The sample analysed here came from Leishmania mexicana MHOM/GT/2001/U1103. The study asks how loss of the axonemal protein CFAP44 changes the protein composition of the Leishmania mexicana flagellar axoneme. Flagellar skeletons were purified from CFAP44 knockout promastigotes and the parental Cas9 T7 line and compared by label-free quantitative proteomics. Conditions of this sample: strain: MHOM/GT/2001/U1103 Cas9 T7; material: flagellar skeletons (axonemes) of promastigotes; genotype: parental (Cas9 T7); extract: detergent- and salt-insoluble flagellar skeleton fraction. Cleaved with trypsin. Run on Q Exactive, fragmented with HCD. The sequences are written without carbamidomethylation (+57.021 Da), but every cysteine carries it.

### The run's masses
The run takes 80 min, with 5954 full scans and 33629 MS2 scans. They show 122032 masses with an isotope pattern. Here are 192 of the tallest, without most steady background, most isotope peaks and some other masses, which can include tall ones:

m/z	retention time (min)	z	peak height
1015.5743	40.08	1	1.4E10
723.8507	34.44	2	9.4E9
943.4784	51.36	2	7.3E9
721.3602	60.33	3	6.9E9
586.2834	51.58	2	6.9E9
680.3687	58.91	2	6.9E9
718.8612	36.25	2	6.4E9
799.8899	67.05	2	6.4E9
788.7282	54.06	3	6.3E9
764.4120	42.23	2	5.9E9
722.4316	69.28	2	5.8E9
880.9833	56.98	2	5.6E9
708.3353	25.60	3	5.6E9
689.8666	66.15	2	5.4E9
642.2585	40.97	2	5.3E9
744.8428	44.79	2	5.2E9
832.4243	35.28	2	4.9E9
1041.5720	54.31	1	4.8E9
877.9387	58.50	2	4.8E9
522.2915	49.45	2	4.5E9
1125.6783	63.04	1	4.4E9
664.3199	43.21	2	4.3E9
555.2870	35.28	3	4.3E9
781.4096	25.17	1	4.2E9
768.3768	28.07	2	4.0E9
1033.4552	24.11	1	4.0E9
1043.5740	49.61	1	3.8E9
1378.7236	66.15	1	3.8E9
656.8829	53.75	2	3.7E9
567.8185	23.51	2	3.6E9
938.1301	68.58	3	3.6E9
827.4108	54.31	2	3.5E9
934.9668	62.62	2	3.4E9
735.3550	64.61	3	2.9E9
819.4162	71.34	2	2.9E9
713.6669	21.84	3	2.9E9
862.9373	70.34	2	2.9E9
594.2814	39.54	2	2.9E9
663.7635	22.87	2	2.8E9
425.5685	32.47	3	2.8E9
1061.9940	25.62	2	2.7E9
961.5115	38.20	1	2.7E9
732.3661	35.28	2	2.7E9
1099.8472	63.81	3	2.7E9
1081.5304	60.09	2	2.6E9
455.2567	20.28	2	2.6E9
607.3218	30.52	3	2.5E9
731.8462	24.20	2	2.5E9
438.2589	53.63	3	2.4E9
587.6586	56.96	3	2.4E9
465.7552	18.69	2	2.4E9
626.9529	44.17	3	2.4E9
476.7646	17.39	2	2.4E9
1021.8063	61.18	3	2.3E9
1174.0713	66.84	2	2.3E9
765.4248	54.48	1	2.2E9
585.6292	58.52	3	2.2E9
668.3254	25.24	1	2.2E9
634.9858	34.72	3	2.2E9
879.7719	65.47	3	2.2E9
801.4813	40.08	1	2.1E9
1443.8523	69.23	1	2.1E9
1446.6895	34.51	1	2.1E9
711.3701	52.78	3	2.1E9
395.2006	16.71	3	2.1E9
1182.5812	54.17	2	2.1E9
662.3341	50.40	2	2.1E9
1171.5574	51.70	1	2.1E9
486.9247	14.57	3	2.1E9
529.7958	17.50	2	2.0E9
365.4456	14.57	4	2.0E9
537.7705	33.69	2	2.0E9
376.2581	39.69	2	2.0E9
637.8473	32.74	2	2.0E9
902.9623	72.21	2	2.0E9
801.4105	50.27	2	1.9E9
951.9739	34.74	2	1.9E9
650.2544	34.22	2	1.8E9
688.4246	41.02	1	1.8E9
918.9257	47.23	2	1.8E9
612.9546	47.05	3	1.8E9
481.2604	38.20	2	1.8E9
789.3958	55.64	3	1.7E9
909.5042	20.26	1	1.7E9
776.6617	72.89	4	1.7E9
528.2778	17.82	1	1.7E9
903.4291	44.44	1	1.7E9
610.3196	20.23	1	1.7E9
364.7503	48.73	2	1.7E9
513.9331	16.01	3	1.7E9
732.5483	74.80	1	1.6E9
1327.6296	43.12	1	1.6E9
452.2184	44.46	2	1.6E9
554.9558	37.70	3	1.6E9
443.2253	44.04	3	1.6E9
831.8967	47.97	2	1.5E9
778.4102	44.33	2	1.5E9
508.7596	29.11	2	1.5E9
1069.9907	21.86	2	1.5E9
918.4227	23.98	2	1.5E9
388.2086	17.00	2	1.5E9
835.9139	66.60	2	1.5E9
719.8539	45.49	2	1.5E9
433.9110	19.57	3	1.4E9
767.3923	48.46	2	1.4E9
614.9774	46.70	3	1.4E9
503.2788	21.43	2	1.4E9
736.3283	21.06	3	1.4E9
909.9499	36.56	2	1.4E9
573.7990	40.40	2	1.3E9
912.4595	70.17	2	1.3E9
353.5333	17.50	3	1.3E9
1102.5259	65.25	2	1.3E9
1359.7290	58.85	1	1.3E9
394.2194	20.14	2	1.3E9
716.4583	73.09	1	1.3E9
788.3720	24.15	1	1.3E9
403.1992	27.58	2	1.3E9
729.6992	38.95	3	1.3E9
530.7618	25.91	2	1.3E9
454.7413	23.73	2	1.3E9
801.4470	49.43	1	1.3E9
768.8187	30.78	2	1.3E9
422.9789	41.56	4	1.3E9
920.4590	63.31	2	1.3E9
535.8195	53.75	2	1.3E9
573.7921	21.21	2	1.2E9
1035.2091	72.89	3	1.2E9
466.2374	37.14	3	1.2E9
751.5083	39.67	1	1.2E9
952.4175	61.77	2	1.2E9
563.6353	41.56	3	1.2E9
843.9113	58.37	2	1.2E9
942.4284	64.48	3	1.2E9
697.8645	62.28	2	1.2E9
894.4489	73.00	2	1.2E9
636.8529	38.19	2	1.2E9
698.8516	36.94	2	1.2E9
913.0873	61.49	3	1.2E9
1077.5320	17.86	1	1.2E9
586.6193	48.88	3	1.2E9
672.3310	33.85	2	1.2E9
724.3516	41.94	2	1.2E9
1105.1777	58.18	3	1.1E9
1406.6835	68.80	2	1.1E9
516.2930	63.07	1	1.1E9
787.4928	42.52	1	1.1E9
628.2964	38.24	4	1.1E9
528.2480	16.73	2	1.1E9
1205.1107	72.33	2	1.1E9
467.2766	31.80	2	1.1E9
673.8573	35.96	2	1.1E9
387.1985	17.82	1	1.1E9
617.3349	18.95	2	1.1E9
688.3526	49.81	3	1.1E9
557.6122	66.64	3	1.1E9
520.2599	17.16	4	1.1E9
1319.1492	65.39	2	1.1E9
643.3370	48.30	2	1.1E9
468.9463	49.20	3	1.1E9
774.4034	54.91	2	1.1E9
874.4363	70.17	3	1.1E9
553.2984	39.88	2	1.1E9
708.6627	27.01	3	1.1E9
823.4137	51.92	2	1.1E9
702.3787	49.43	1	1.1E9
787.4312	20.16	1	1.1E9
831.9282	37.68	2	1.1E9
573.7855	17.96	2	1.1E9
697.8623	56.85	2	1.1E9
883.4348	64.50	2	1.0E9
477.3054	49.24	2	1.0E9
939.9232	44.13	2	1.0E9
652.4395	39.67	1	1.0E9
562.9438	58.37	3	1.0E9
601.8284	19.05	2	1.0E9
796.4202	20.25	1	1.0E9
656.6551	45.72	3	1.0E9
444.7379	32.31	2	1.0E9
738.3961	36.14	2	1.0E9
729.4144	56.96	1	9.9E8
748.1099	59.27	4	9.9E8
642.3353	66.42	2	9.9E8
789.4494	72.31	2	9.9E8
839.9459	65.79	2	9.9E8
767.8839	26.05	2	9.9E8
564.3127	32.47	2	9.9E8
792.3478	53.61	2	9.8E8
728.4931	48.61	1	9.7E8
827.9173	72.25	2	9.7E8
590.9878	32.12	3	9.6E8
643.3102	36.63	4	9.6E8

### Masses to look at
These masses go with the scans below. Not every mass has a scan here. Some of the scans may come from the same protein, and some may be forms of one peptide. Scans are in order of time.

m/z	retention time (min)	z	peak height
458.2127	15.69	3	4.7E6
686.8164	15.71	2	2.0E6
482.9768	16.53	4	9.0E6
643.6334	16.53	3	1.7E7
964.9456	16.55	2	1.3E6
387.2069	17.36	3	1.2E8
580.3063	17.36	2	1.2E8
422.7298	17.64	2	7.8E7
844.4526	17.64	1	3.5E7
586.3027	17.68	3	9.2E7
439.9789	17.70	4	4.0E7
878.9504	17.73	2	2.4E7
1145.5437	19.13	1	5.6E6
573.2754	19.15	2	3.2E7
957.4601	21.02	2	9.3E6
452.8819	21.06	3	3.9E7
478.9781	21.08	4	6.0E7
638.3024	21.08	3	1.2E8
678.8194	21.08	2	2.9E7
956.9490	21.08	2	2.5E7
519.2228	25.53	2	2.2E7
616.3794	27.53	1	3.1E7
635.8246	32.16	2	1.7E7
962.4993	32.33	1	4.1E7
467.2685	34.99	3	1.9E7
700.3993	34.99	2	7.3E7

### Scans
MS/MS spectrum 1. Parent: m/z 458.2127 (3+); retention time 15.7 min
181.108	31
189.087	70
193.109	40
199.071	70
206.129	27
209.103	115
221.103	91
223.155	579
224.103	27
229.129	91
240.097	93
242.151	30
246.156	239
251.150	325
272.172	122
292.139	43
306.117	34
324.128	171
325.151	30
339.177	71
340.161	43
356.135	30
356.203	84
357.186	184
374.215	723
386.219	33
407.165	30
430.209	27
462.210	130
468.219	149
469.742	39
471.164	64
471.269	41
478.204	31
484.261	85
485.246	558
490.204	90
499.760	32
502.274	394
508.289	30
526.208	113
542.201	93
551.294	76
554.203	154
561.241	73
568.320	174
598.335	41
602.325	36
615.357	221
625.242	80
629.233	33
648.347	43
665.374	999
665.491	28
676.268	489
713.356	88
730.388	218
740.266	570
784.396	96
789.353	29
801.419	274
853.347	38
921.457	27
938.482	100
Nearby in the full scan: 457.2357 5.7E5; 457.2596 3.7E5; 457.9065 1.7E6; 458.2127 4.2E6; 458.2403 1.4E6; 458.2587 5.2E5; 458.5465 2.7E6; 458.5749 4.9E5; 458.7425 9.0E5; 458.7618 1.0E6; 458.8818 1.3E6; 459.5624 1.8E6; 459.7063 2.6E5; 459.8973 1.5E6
Fragment ions: 246.156 is y2 +AR | 374.215 is y3 +Q | 502.274 is y4 +Q | 615.357 is y5 +L | 730.388 is y6 +D | 801.419 is y7 +A | 938.482 is y8 +H | 469.742 is y8++ | 229.129 is y2-NH3 | 356.203 is y3-H2O | 357.186 is y3-NH3 | 484.261 is y4-H2O | 485.246 is y4-NH3 | 598.335 is y5-NH3 | 713.356 is y6-NH3 | 784.396 is y7-NH3 | 921.457 is y8-NH3 | 199.071 is b2-H2O | 554.203 is b5-H2O | 625.242 is b6-H2O | 740.266 is b7-H2O | 853.347 is b8-H2O | 189.087 is a2 | 181.108 is internal HA-CO | 209.103 is internal HA | 242.151 is internal LQ | 324.128 is internal HAD | 471.164 is internal M(ox)HAD
Top hit: ESAM(ox)HADLQQAR (confidence 99%)

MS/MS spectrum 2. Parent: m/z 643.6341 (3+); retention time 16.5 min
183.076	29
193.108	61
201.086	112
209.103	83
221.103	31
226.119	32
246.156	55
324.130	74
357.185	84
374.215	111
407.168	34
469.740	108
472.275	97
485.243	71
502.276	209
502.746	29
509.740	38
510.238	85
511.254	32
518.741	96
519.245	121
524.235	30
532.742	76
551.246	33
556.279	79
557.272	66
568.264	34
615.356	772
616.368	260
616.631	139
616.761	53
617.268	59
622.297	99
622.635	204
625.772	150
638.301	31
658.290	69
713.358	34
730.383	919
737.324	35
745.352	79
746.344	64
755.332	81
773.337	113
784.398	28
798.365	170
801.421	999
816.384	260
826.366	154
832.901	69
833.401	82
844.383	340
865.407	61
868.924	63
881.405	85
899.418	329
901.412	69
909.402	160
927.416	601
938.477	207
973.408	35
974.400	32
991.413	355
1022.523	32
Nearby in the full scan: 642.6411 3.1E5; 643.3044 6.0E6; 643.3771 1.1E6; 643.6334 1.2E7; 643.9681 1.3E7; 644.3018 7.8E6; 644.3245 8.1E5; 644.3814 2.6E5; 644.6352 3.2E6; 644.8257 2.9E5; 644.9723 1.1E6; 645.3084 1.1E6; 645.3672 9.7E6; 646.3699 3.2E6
Against scan 1, this peptide measures about 556.26 Da heavier. The peaks in common include that scan's y2, y3, y4, y5, y6, y7, y8 and y8++.
Fragment ions: 246.156 is y2 +AR | 374.215 is y3 +Q | 502.276 is y4 +Q | 615.356 is y5 +L | 730.383 is y6 +D | 801.421 is y7 +A | 938.477 is y8 +H | 469.740 is y8++ | 622.297 is y11++ +SAM(ox) | 201.086 is b2 +EA | 557.272 is b5 +AER | 773.337 is b7 +ES | 844.383 is b8 +A | 991.413 is b9 +M(ox) | 357.185 is y3-NH3 | 485.243 is y4-NH3 | 713.358 is y6-NH3 | 784.398 is y7-NH3 | 183.076 is b2-H2O | 755.332 is b7-H2O | 826.366 is b8-H2O | 927.416 is b9-CH4SO | 973.408 is b9-H2O | 974.400 is b9-NH3 | 745.352 is a7 | 816.384 is a8 | 209.103 is internal HA | 324.130 is internal HAD
Top hit: EAAERESAM(ox)HADLQQAR (confidence 99%)

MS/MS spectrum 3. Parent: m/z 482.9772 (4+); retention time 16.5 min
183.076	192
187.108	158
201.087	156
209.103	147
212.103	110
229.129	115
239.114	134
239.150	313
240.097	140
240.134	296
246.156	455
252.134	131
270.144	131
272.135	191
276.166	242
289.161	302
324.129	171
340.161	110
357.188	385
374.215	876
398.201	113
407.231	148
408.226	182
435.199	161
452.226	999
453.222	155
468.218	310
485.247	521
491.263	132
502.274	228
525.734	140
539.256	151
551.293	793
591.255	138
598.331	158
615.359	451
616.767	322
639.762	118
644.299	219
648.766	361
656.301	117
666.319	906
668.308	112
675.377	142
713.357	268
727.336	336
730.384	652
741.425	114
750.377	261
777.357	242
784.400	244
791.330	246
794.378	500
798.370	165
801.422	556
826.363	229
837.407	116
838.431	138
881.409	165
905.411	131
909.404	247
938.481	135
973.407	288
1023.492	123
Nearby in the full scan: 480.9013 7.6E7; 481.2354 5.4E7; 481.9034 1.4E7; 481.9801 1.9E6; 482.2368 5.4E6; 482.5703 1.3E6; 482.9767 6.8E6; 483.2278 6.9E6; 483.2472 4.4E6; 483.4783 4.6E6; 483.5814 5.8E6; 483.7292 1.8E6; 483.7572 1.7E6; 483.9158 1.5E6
Same neutral mass as scan 2, in a different charge state and at about the same time. Recurring here: scan 2's b2, y2, y3, y4, y5, y6, y7 and y8.
Fragment ions: 246.156 is y2 +AR | 374.215 is y3 +Q | 502.274 is y4 +Q | 615.359 is y5 +L | 730.384 is y6 +D | 801.422 is y7 +A | 938.481 is y8 +H | 201.087 is b2 +EA | 229.129 is y2-NH3 | 357.188 is y3-NH3 | 485.247 is y4-NH3 | 598.331 is y5-NH3 | 713.357 is y6-NH3 | 784.400 is y7-NH3 | 183.076 is b2-H2O | 539.256 is b5-H2O | 826.363 is b8-H2O | 973.407 is b9-H2O | 591.255 is b11-H2O++ | 648.766 is b12-H2O++ | 324.129 is internal HAD
Top hit: EAAERESAM(ox)HADLQQAR (confidence 99%)

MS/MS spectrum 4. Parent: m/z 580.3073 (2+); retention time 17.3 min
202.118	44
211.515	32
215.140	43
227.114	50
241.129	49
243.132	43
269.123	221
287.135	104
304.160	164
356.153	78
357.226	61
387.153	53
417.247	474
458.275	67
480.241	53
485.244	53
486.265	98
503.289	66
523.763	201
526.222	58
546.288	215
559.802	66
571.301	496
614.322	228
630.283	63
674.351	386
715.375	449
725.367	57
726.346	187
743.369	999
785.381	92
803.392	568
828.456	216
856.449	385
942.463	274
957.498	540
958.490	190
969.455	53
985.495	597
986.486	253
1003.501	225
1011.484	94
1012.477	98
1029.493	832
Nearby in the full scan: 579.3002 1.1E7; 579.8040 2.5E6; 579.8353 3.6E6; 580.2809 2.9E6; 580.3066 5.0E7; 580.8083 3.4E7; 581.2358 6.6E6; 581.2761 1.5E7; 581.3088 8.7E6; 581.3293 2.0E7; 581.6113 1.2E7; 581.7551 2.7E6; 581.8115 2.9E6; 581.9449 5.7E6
Fragment ions: 304.160 is y2 +ER | 417.247 is y3 +L | 546.288 is y4 +E | 674.351 is y5 +Q | 803.392 is y6 +E | 480.241 is y7++ +R | 523.763 is y8++ +S | 357.226 is b3 +ISR | 486.265 is b4 +E | 614.322 is b5 +Q | 743.369 is b6 +E | 856.449 is b7 +L | 985.495 is b8 +E | 287.135 is y2-NH3 | 785.381 is y6-H2O | 942.463 is y7-NH3 | 1029.493 is y8-NH3 | 725.367 is b6-H2O | 726.346 is b6-NH3 | 458.275 is a4 | 715.375 is a6 | 828.456 is a7 | 957.498 is a8 | 571.301 is parent-H2O++ | 215.140 is internal EL-CO | 243.132 is internal EL | 387.153 is internal EQE
Top hit: ISREQELER (confidence 99%)

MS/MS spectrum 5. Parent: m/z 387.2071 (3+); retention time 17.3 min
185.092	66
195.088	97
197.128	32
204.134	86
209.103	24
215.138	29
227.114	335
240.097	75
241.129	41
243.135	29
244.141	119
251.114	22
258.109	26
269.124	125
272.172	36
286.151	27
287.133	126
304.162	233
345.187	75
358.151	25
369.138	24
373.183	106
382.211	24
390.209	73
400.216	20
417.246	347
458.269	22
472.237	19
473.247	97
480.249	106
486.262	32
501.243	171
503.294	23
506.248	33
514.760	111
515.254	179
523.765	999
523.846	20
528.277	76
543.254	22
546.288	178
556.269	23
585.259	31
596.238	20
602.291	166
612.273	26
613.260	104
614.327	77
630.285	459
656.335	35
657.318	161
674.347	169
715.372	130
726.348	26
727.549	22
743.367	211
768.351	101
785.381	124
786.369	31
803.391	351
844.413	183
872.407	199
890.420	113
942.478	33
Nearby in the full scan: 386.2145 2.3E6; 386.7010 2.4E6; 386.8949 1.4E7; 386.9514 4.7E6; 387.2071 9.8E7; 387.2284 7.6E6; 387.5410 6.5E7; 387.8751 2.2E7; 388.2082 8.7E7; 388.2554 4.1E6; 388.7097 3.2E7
The same neutral mass as scan 4, in a different charge state and at about the same time. The peaks in common include that scan's b6, y2, y3, y4, y5, y6, y7++ and y8++.
Fragment ions: 304.162 is y2 +ER | 417.246 is y3 +L | 546.288 is y4 +E | 674.347 is y5 +Q | 803.391 is y6 +E | 480.249 is y7++ +R | 523.765 is y8++ +S | 614.327 is b5 | 743.367 is b6 +E | 286.151 is y2-H2O | 287.133 is y2-NH3 | 400.216 is y3-NH3 | 528.277 is y4-H2O | 656.335 is y5-H2O | 657.318 is y5-NH3 | 785.381 is y6-H2O | 786.369 is y6-NH3 | 514.760 is y8-H2O++ | 515.254 is y8-NH3++ | 726.348 is b6-NH3 | 715.372 is a6 | 215.138 is internal EL-CO | 240.097 is internal EQ-H2O | 243.135 is internal EL | 244.141 is internal SR | 258.109 is internal EQ | 373.183 is internal SRE | 501.243 is internal SREQ | 543.254 is internal REQE
Top hit: ISREQELER (confidence 99%)

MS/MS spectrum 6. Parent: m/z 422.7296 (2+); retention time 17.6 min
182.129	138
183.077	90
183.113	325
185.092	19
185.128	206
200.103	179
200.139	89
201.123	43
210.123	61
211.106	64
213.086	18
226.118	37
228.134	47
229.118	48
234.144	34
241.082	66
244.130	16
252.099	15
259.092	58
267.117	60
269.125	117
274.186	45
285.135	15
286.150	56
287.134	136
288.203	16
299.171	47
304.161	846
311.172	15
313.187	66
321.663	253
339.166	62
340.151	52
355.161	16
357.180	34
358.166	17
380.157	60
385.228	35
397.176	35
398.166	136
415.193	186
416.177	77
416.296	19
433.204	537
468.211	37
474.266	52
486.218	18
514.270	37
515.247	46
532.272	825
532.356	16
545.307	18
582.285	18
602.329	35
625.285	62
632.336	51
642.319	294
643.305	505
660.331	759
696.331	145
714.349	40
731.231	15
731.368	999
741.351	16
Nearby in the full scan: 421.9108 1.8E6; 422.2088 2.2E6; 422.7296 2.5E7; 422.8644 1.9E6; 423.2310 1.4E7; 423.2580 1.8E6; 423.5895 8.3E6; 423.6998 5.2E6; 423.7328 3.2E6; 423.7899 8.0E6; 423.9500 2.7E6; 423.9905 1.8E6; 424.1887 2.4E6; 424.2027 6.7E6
Fragment ions: 304.161 is y2 +ER | 433.204 is y3 +E | 532.272 is y4 +V | 660.331 is y5 +Q | 731.368 is y6 +A | 185.128 is b2 +LA | 313.187 is b3 +Q | 286.150 is y2-H2O | 287.134 is y2-NH3 | 415.193 is y3-H2O | 416.177 is y3-NH3 | 515.247 is y4-NH3 | 642.319 is y5-H2O | 643.305 is y5-NH3 | 321.663 is y5-H2O++ | 357.180 is y6-H2O++ | 200.103 is internal AQ | 200.139 is internal QV-CO | 201.123 is internal VE-CO | 211.106 is internal VE-H2O | 228.134 is internal QV | 229.118 is internal VE | 241.082 is internal EE-H2O | 259.092 is internal EE | 299.171 is internal AQV | 486.218 is internal QVEE
Top hit: LAQVEER (confidence 99%)

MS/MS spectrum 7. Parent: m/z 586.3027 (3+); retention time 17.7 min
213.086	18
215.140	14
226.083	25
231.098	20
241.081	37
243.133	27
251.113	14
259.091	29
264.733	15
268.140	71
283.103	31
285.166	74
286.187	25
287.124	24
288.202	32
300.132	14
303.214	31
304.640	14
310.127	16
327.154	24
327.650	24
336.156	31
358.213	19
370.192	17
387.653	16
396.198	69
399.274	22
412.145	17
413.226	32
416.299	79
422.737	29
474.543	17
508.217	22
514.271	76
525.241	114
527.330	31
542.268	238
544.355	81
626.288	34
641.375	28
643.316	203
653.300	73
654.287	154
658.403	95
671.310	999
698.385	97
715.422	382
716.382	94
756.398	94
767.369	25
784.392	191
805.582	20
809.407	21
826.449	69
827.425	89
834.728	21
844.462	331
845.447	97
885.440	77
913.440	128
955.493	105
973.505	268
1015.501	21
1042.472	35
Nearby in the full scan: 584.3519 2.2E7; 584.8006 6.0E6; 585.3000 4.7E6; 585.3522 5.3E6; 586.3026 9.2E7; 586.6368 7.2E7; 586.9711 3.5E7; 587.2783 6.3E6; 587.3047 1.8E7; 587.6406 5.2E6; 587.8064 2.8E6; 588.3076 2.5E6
Fragment ions: 303.214 is y2 +RK | 416.299 is y3 +L | 544.355 is y4 +Q | 658.403 is y5 +N | 715.422 is y6 +G | 358.213 is y6++ | 844.462 is y7 +E | 422.737 is y7++ | 973.505 is y8 +E | 285.166 is b2 +QR | 413.226 is b3 +Q | 542.268 is b4 +E | 671.310 is b5 +E | 336.156 is b5++ | 784.392 is b6 +I | 913.440 is b7 +E | 1042.472 is b8 +E | 286.187 is y2-NH3 | 399.274 is y3-NH3 | 527.330 is y4-NH3 | 641.375 is y5-NH3 | 698.385 is y6-NH3 | 826.449 is y7-H2O | 827.425 is y7-NH3 | 955.493 is y8-H2O | 268.140 is b2-NH3 | 396.198 is b3-NH3 | 525.241 is b4-NH3 | 653.300 is b5-H2O | 654.287 is b5-NH3 | 327.154 is b5-H2O++ | 327.650 is b5-NH3++ | 767.369 is b6-NH3 | 514.271 is a4 | 643.316 is a5 | 756.398 is a6 | 885.440 is a7 | 215.140 is internal EI-CO | 231.098 is internal EE-CO | 241.081 is internal EE-H2O | 243.133 is internal EI | 259.091 is internal EE | 300.132 is internal GNQ
Top hit: QRQEEIEEGNQLRK (confidence 99%)

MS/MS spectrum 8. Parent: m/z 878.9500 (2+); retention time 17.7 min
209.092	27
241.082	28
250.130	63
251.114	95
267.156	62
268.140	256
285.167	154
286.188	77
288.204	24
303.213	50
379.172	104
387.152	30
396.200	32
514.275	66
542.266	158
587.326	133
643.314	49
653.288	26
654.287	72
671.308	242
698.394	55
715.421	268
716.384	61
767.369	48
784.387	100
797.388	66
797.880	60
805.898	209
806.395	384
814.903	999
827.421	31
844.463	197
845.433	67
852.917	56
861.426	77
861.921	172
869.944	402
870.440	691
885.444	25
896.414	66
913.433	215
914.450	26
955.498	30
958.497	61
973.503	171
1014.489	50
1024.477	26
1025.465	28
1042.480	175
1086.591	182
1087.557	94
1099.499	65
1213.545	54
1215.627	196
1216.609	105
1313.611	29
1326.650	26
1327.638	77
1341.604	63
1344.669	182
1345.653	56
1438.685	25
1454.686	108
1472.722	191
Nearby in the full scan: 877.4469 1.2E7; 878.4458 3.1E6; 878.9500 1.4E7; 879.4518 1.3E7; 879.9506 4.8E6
Same neutral mass as scan 7, in a different charge state and at about the same time. Shared peaks include that scan's b5, b6, b7, b8, y2, y6, y7 and y8.
Fragment ions: 303.213 is y2 +RK | 715.421 is y6 | 844.463 is y7 +E | 973.503 is y8 +E | 1086.591 is y9 +I | 1215.627 is y10 +E | 1344.669 is y11 +E | 1472.722 is y12 +Q | 285.167 is b2 +QR | 542.266 is b4 +QE | 671.308 is b5 +E | 784.387 is b6 +I | 913.433 is b7 +E | 1042.480 is b8 +E | 1099.499 is b9 +G | 1213.545 is b10 +N | 1341.604 is b11 +Q | 1454.686 is b12 +L | 805.898 is b13++ +R | 286.188 is y2-NH3 | 698.394 is y6-NH3 | 955.498 is y8-H2O | 1326.650 is y11-H2O | 1327.638 is y11-NH3 | 806.395 is y13-NH3++ | 267.156 is b2-H2O | 268.140 is b2-NH3 | 396.200 is b3-NH3 | 653.288 is b5-H2O | 654.287 is b5-NH3 | 767.369 is b6-NH3 | 896.414 is b7-NH3 | 1024.477 is b8-H2O | 1025.465 is b8-NH3 | 797.388 is b13-NH3++ | 514.275 is a4 | 643.314 is a5 | 885.444 is a7 | 1014.489 is a8 | 1313.611 is a11 | 869.944 is parent-H2O++ | 870.440 is parent-NH3++ | 387.152 is internal QEE
Top hit: QRQEEIEEGNQLRK (confidence 99%)

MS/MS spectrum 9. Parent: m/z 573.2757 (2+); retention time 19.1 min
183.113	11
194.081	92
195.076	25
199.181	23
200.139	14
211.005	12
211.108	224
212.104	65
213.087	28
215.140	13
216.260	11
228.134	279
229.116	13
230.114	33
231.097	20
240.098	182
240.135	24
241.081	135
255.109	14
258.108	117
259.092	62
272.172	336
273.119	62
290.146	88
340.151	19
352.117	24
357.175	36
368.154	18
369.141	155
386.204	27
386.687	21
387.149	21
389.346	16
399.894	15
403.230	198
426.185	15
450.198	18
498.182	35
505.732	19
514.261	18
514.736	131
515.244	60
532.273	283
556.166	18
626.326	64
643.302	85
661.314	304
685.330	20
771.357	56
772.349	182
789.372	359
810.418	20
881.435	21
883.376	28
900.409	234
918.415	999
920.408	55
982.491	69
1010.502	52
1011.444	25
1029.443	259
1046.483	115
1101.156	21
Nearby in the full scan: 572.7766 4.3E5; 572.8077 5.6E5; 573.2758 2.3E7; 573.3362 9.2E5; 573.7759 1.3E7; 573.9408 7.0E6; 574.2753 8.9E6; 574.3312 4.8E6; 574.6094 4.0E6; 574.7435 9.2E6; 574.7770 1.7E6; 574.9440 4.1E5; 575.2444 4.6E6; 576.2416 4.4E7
Fragment ions: 290.146 is y2 +DR | 403.230 is y3 +L | 532.273 is y4 +E | 661.314 is y5 +E | 789.372 is y6 +Q | 918.415 is y7 +E | 1046.483 is y8 +Q | 228.134 is b2 +VQ | 357.175 is b3 +E | 273.119 is y2-NH3 | 386.204 is y3-NH3 | 514.261 is y4-H2O | 515.244 is y4-NH3 | 643.302 is y5-H2O | 771.357 is y6-H2O | 772.349 is y6-NH3 | 900.409 is y7-H2O | 1029.443 is y8-NH3 | 514.736 is y8-H2O++ | 211.108 is b2-NH3 | 340.151 is b3-NH3 | 200.139 is a2 | 229.116 is internal LD | 230.114 is internal QE-CO | 231.097 is internal EE-CO | 240.098 is internal QE-H2O | 241.081 is internal EE-H2O | 258.108 is internal QE | 259.092 is internal EE | 369.141 is internal EQE-H2O | 387.149 is internal EQE
Top hit: VQEQEELDR (confidence 99%)

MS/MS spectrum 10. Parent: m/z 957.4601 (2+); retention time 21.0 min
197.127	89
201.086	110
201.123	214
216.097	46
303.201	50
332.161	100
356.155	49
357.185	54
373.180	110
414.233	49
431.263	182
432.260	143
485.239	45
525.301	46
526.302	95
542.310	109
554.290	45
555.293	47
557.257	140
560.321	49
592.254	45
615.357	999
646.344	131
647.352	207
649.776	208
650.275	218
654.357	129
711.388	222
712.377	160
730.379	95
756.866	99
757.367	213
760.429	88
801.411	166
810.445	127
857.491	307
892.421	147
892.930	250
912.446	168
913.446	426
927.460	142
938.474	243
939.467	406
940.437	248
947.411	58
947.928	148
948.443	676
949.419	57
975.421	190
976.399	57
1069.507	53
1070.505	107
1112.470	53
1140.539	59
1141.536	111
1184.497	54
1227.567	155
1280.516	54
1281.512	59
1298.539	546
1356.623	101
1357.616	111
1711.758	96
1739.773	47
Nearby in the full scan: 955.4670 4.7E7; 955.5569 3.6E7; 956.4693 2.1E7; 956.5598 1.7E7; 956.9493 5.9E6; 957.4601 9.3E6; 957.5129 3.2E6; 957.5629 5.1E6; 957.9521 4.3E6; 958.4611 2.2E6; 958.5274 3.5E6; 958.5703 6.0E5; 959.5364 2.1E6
Fragment ions: 615.357 is y5 | 730.379 is y6 +D | 801.411 is y7 +A | 938.474 is y8 +H | 1069.507 is y9 +M | 1140.539 is y10 +A | 1227.567 is y11 +S | 1356.623 is y12 +E | 756.866 is y13++ +R | 892.421 is y16++ +AAE | 201.086 is b2 +EA | 557.257 is b5 +AER | 975.421 is b9 | 1112.470 is b10 +H | 592.254 is b11++ +A | 1298.539 is b12 +D | 649.776 is b12++ | 357.185 is y3-NH3 | 485.239 is y4-NH3 | 712.377 is y6-H2O | 1280.516 is b12-H2O | 1281.512 is b12-NH3 | 947.928 is parent-H2O++ | 948.443 is parent-NH3++ | 373.180 is internal RES | 650.275 is b12++ M+1 | 757.367 is y13++ M+1 | 892.930 is y16++ M+1 | 1070.505 is y9 M+1 | 1141.536 is y10 M+1 | 1357.616 is y12 M+1
Top hit: EAAERESAMHADLQQAR as its M+1 isotope (confidence 90%)

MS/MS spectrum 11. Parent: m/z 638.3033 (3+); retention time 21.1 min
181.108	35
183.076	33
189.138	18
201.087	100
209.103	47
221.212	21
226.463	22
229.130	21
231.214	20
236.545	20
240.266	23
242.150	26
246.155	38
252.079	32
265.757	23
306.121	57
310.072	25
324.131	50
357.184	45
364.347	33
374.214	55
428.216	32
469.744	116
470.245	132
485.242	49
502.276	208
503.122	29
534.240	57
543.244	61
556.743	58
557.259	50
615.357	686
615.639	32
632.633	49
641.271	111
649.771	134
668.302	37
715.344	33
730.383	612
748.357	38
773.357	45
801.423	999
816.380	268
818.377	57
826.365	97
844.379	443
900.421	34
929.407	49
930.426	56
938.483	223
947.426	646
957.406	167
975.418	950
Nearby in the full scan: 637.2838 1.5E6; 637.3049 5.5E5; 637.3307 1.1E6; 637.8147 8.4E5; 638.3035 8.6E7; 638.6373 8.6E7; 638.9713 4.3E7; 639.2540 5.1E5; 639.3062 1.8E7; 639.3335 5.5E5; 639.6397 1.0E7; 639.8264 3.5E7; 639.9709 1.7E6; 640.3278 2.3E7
Relative to scan 3, this peptide measures about 15.99 Da lighter. The peaks in common include scan 3's b2, y2, y3, y4, y5, y6, y7 and y8.
Fragment ions: 246.155 is y2 +AR | 374.214 is y3 +Q | 502.276 is y4 +Q | 615.357 is y5 +L | 730.383 is y6 +D | 801.423 is y7 +A | 938.483 is y8 +H | 469.744 is y8++ | 201.087 is b2 +EA | 844.379 is b8 | 975.418 is b9 +M | 556.743 is b10++ +H | 649.771 is b12++ +AD | 229.130 is y2-NH3 | 357.184 is y3-NH3 | 485.242 is y4-NH3 | 748.357 is y13-NH3++ | 183.076 is b2-H2O | 668.302 is b6-H2O | 826.365 is b8-H2O | 957.406 is b9-H2O | 816.380 is a8 | 947.426 is a9 | 632.633 is parent-NH3+++ | 181.108 is internal HA-CO | 209.103 is internal HA | 242.150 is internal LQ | 324.131 is internal HAD | 428.216 is internal ADLQ | 470.245 is y8++ M+1
Top hit: EAAERESAMHADLQQAR (confidence 99%)

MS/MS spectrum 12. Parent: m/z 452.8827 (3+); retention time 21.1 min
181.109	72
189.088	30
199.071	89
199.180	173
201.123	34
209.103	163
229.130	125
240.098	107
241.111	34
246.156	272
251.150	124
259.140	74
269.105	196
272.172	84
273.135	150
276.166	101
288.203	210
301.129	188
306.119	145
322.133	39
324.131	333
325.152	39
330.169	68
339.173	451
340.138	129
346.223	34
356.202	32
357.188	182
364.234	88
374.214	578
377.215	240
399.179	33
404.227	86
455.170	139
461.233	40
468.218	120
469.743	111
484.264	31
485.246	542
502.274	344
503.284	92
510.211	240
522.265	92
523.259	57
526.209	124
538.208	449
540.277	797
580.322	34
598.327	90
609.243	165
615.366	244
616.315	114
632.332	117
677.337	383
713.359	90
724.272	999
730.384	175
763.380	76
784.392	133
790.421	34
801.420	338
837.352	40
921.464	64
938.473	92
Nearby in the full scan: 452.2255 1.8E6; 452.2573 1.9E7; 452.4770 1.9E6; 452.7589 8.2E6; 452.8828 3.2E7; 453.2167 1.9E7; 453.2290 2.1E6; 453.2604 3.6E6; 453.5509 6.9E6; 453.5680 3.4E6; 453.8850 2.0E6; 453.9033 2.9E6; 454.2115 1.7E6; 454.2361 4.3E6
Compared with scan 1, this peptide measures about 15.99 Da lighter. Recurring here: scan 1's y2, y3, y4, y6, y7, y8 and y8++.
Fragment ions: 246.156 is y2 +AR | 374.214 is y3 +Q | 502.274 is y4 +Q | 730.384 is y6 +DL | 801.420 is y7 +A | 938.473 is y8 +H | 469.743 is y8++ | 229.130 is y2-NH3 | 356.202 is y3-H2O | 357.188 is y3-NH3 | 484.264 is y4-H2O | 485.246 is y4-NH3 | 598.327 is y5-NH3 | 713.359 is y6-NH3 | 784.392 is y7-NH3 | 461.233 is y8-NH3++ | 199.071 is b2-H2O | 538.208 is b5-H2O | 609.243 is b6-H2O | 724.272 is b7-H2O | 837.352 is b8-H2O | 189.088 is a2 | 181.109 is internal HA-CO | 209.103 is internal HA | 241.111 is internal MH-CO | 269.105 is internal MH | 324.131 is internal HAD | 455.170 is internal MHAD
Top hit: ESAMHADLQQAR (confidence 99%)
Probably mixed in: LLHYTTR/2 at m/z 452.26, with 276.166 is y2 | 364.234 is b3 | 377.215 is y3 | 540.277 is y4 | 677.337 is y5 | 790.421 is y6

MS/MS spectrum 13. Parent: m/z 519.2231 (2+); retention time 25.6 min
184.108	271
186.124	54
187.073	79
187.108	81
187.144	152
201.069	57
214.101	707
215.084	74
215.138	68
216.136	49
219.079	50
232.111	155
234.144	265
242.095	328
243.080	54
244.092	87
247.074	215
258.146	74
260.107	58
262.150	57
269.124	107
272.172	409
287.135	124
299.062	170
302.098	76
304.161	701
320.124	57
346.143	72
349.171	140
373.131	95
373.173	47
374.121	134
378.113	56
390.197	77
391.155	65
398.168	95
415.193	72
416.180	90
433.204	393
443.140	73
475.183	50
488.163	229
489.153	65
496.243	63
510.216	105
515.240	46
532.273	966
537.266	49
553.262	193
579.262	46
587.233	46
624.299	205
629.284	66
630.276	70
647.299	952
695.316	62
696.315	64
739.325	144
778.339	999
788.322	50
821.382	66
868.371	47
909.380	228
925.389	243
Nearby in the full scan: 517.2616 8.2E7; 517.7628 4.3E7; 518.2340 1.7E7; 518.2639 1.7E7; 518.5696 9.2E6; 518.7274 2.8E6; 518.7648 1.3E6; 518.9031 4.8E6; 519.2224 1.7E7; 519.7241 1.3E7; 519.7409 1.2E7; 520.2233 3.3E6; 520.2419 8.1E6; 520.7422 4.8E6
Fragment ions: 304.161 is y2 +ER | 433.204 is y3 +E | 532.273 is y4 +V | 647.299 is y5 +D | 778.339 is y6 +M | 909.380 is y7 +M | 260.107 is b2 +QM | 287.135 is y2-NH3 | 415.193 is y3-H2O | 416.180 is y3-NH3 | 629.284 is y5-H2O | 630.276 is y5-NH3 | 242.095 is b2-H2O | 243.080 is b2-NH3 | 374.121 is b3-NH3 | 488.163 is b4-H2O | 587.233 is b5-H2O | 232.111 is a2 | 510.216 is parent-H2O++ | 219.079 is internal MD-CO | 247.074 is internal MD | 346.143 is internal MDV | 378.113 is internal MMD | 475.183 is internal MDVE
Top hit: QMMDVEER (confidence 99%)
Probably mixed in: LGEDAGFDSK/2 at m/z 519.74, with 234.144 is y2 | 349.171 is y3 | 496.243 is y4 | 553.262 is y5 | 624.299 is y6 | 739.325 is y7 | 868.371 is y8 | 925.389 is y9

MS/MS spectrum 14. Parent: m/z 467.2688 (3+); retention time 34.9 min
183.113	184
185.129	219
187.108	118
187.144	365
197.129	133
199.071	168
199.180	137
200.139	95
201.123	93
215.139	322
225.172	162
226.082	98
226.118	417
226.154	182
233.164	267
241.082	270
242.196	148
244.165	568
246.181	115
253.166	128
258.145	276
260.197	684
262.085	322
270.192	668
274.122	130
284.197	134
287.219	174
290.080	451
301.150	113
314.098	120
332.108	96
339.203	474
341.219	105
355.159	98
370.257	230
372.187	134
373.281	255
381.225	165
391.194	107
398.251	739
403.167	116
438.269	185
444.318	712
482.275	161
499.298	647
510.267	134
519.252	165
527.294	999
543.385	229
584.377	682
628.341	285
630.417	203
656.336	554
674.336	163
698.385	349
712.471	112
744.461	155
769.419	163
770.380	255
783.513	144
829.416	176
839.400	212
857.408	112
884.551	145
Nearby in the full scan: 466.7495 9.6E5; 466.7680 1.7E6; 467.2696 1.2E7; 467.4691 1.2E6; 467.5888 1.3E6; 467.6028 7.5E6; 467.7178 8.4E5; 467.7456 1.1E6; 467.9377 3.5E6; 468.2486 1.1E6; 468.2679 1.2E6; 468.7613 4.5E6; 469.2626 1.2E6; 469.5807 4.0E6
Fragment ions: 260.197 is y2 +LK | 373.281 is y3 +L | 187.144 is y3++ | 444.318 is y4 +A | 543.385 is y5 +V | 630.417 is y6 +S | 744.461 is y7 +N | 270.192 is b2 +RL | 398.251 is b3 +Q | 527.294 is b4 +E | 656.336 is b5 +E | 770.380 is b6 +N | 857.408 is b7 +S | 253.166 is b2-NH3 | 381.225 is b3-NH3 | 510.267 is b4-NH3 | 839.400 is b7-H2O | 242.196 is a2 | 370.257 is a3 | 499.298 is a4 | 628.341 is a5 | 829.416 is a7 | 185.129 is internal AL | 187.108 is internal SV | 258.145 is internal SVA | 284.197 is internal VAL | 301.150 is internal NSV | 372.187 is internal NSVA
Top hit: RLQEENSVALLK (confidence 99%)

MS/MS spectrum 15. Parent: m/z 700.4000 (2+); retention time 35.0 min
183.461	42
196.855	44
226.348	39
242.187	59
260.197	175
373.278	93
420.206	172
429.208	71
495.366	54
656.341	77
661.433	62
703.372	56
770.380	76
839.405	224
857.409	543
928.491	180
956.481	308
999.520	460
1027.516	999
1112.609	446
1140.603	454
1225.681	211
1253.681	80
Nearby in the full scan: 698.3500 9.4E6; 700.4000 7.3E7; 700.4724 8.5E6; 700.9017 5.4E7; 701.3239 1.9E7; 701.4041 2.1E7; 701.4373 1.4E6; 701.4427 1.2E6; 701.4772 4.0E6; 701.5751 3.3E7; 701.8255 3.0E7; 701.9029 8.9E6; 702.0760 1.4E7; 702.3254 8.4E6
Same neutral mass as scan 14, at another charge and at about the same time. The peaks in common include scan 14's b5, b6, b7, y2 and y3.
Fragment ions: 260.197 is y2 +LK | 373.278 is y3 +L | 656.341 is b5 | 770.380 is b6 +N | 857.409 is b7 +S | 429.208 is b7++ | 956.481 is b8 +V | 1027.516 is b9 +A | 1140.603 is b10 +L | 1253.681 is b11 +L | 242.187 is y2-H2O | 1112.609 is y10-H2O | 1225.681 is y11-H2O | 839.405 is b7-H2O | 420.206 is b7-H2O++ | 999.520 is a9
Top hit: RLQEENSVALLK (confidence 99%)

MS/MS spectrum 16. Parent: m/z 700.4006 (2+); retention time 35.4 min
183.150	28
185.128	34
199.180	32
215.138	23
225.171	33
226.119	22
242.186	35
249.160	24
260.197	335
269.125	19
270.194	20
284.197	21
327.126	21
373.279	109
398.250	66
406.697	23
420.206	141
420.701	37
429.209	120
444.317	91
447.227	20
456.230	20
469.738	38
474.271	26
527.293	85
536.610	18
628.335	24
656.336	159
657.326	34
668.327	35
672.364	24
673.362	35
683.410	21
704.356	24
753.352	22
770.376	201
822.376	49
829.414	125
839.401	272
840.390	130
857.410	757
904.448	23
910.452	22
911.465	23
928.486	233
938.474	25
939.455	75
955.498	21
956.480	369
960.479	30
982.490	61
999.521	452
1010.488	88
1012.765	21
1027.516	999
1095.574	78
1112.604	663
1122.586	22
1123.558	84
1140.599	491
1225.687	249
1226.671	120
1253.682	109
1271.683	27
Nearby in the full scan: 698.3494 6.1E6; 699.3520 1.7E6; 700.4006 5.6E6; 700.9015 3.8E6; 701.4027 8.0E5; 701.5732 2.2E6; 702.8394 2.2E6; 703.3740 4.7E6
Same precursor as scan 15 and at about the same time. Shared peaks include scan 15's b7, b7++, b8, b9, b10, b11, y2 and y3.
Fragment ions: 260.197 is y2 +LK | 373.279 is y3 +L | 444.317 is y4 +A | 270.194 is b2 +RL | 398.250 is b3 +Q | 527.293 is b4 +E | 656.336 is b5 +E | 770.376 is b6 +N | 857.410 is b7 +S | 429.209 is b7++ | 956.480 is b8 +V | 1027.516 is b9 +A | 1140.599 is b10 +L | 1253.682 is b11 +L | 242.186 is y2-H2O | 1225.687 is y11-H2O | 1226.671 is y11-NH3 | 753.352 is b6-NH3 | 839.401 is b7-H2O | 840.390 is b7-NH3 | 420.206 is b7-H2O++ | 938.474 is b8-H2O | 939.455 is b8-NH3 | 469.738 is b8-H2O++ | 1010.488 is b9-NH3 | 1122.586 is b10-H2O | 829.414 is a7 | 928.486 is a8 | 999.521 is a9 | 1112.604 is a10 | 185.128 is internal AL | 284.197 is internal VAL
Top hit: RLQEENSVALLK (confidence 99%)

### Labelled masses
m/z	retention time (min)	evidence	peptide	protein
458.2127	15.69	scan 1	ESAM(ox)HADLQQAR	Cilia- and flagella-associated protein 45 (E9ANC5)
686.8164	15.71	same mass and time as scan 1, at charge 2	ESAM(ox)HADLQQAR	Cilia- and flagella-associated protein 45 (E9ANC5)
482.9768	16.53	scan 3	EAAERESAM(ox)HADLQQAR	Cilia- and flagella-associated protein 45 (E9ANC5)
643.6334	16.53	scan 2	EAAERESAM(ox)HADLQQAR	Cilia- and flagella-associated protein 45 (E9ANC5)
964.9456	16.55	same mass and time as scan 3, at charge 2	EAAERESAM(ox)HADLQQAR	Cilia- and flagella-associated protein 45 (E9ANC5)
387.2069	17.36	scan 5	ISREQELER	Cilia- and flagella-associated protein 45 (E9ANC5)
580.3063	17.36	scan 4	ISREQELER	Cilia- and flagella-associated protein 45 (E9ANC5)
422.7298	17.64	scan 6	LAQVEER	Cilia- and flagella-associated protein 45 (E9ANC5)
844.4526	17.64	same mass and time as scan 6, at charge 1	LAQVEER	Cilia- and flagella-associated protein 45 (E9ANC5)
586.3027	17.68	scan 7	QRQEEIEEGNQLRK	Cilia- and flagella-associated protein 45 (E9ANC5)
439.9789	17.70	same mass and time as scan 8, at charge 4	QRQEEIEEGNQLRK	Cilia- and flagella-associated protein 45 (E9ANC5)
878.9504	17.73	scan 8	QRQEEIEEGNQLRK	Cilia- and flagella-associated protein 45 (E9ANC5)
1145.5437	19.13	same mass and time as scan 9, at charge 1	VQEQEELDR	Cilia- and flagella-associated protein 45 (E9ANC5)
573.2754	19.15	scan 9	VQEQEELDR	Cilia- and flagella-associated protein 45 (E9ANC5)
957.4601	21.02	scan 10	EAAERESAMHADLQQAR as its M+1 isotope	Cilia- and flagella-associated protein 45 (E9ANC5)
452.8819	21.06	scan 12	ESAMHADLQQAR	Cilia- and flagella-associated protein 45 (E9ANC5)
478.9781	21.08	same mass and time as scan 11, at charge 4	EAAERESAMHADLQQAR	Cilia- and flagella-associated protein 45 (E9ANC5)
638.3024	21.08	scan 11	EAAERESAMHADLQQAR	Cilia- and flagella-associated protein 45 (E9ANC5)
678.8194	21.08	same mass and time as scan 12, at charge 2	ESAMHADLQQAR	Cilia- and flagella-associated protein 45 (E9ANC5)
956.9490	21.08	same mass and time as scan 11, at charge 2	EAAERESAMHADLQQAR	Cilia- and flagella-associated protein 45 (E9ANC5)
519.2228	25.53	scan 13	QMMDVEER	Cilia- and flagella-associated protein 45 (E9ANC5)
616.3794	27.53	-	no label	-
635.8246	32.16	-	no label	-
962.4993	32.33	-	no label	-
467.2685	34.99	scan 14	RLQEENSVALLK	Cilia- and flagella-associated protein 45 (E9ANC5)
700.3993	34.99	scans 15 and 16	RLQEENSVALLK	Cilia- and flagella-associated protein 45 (E9ANC5)

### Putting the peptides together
- Scans 1, 2, 3, 4, 5, 6, 7, 8, 9, 10, 11, 12, 13, 14, 15 and 16: 8 peptides of Cilia- and flagella-associated protein 45 (LMXM_10_1150, E9ANC5). These scans cover residues 345-368, 377-385, 392-400, 406-425 and 429-442 of its 480 residues.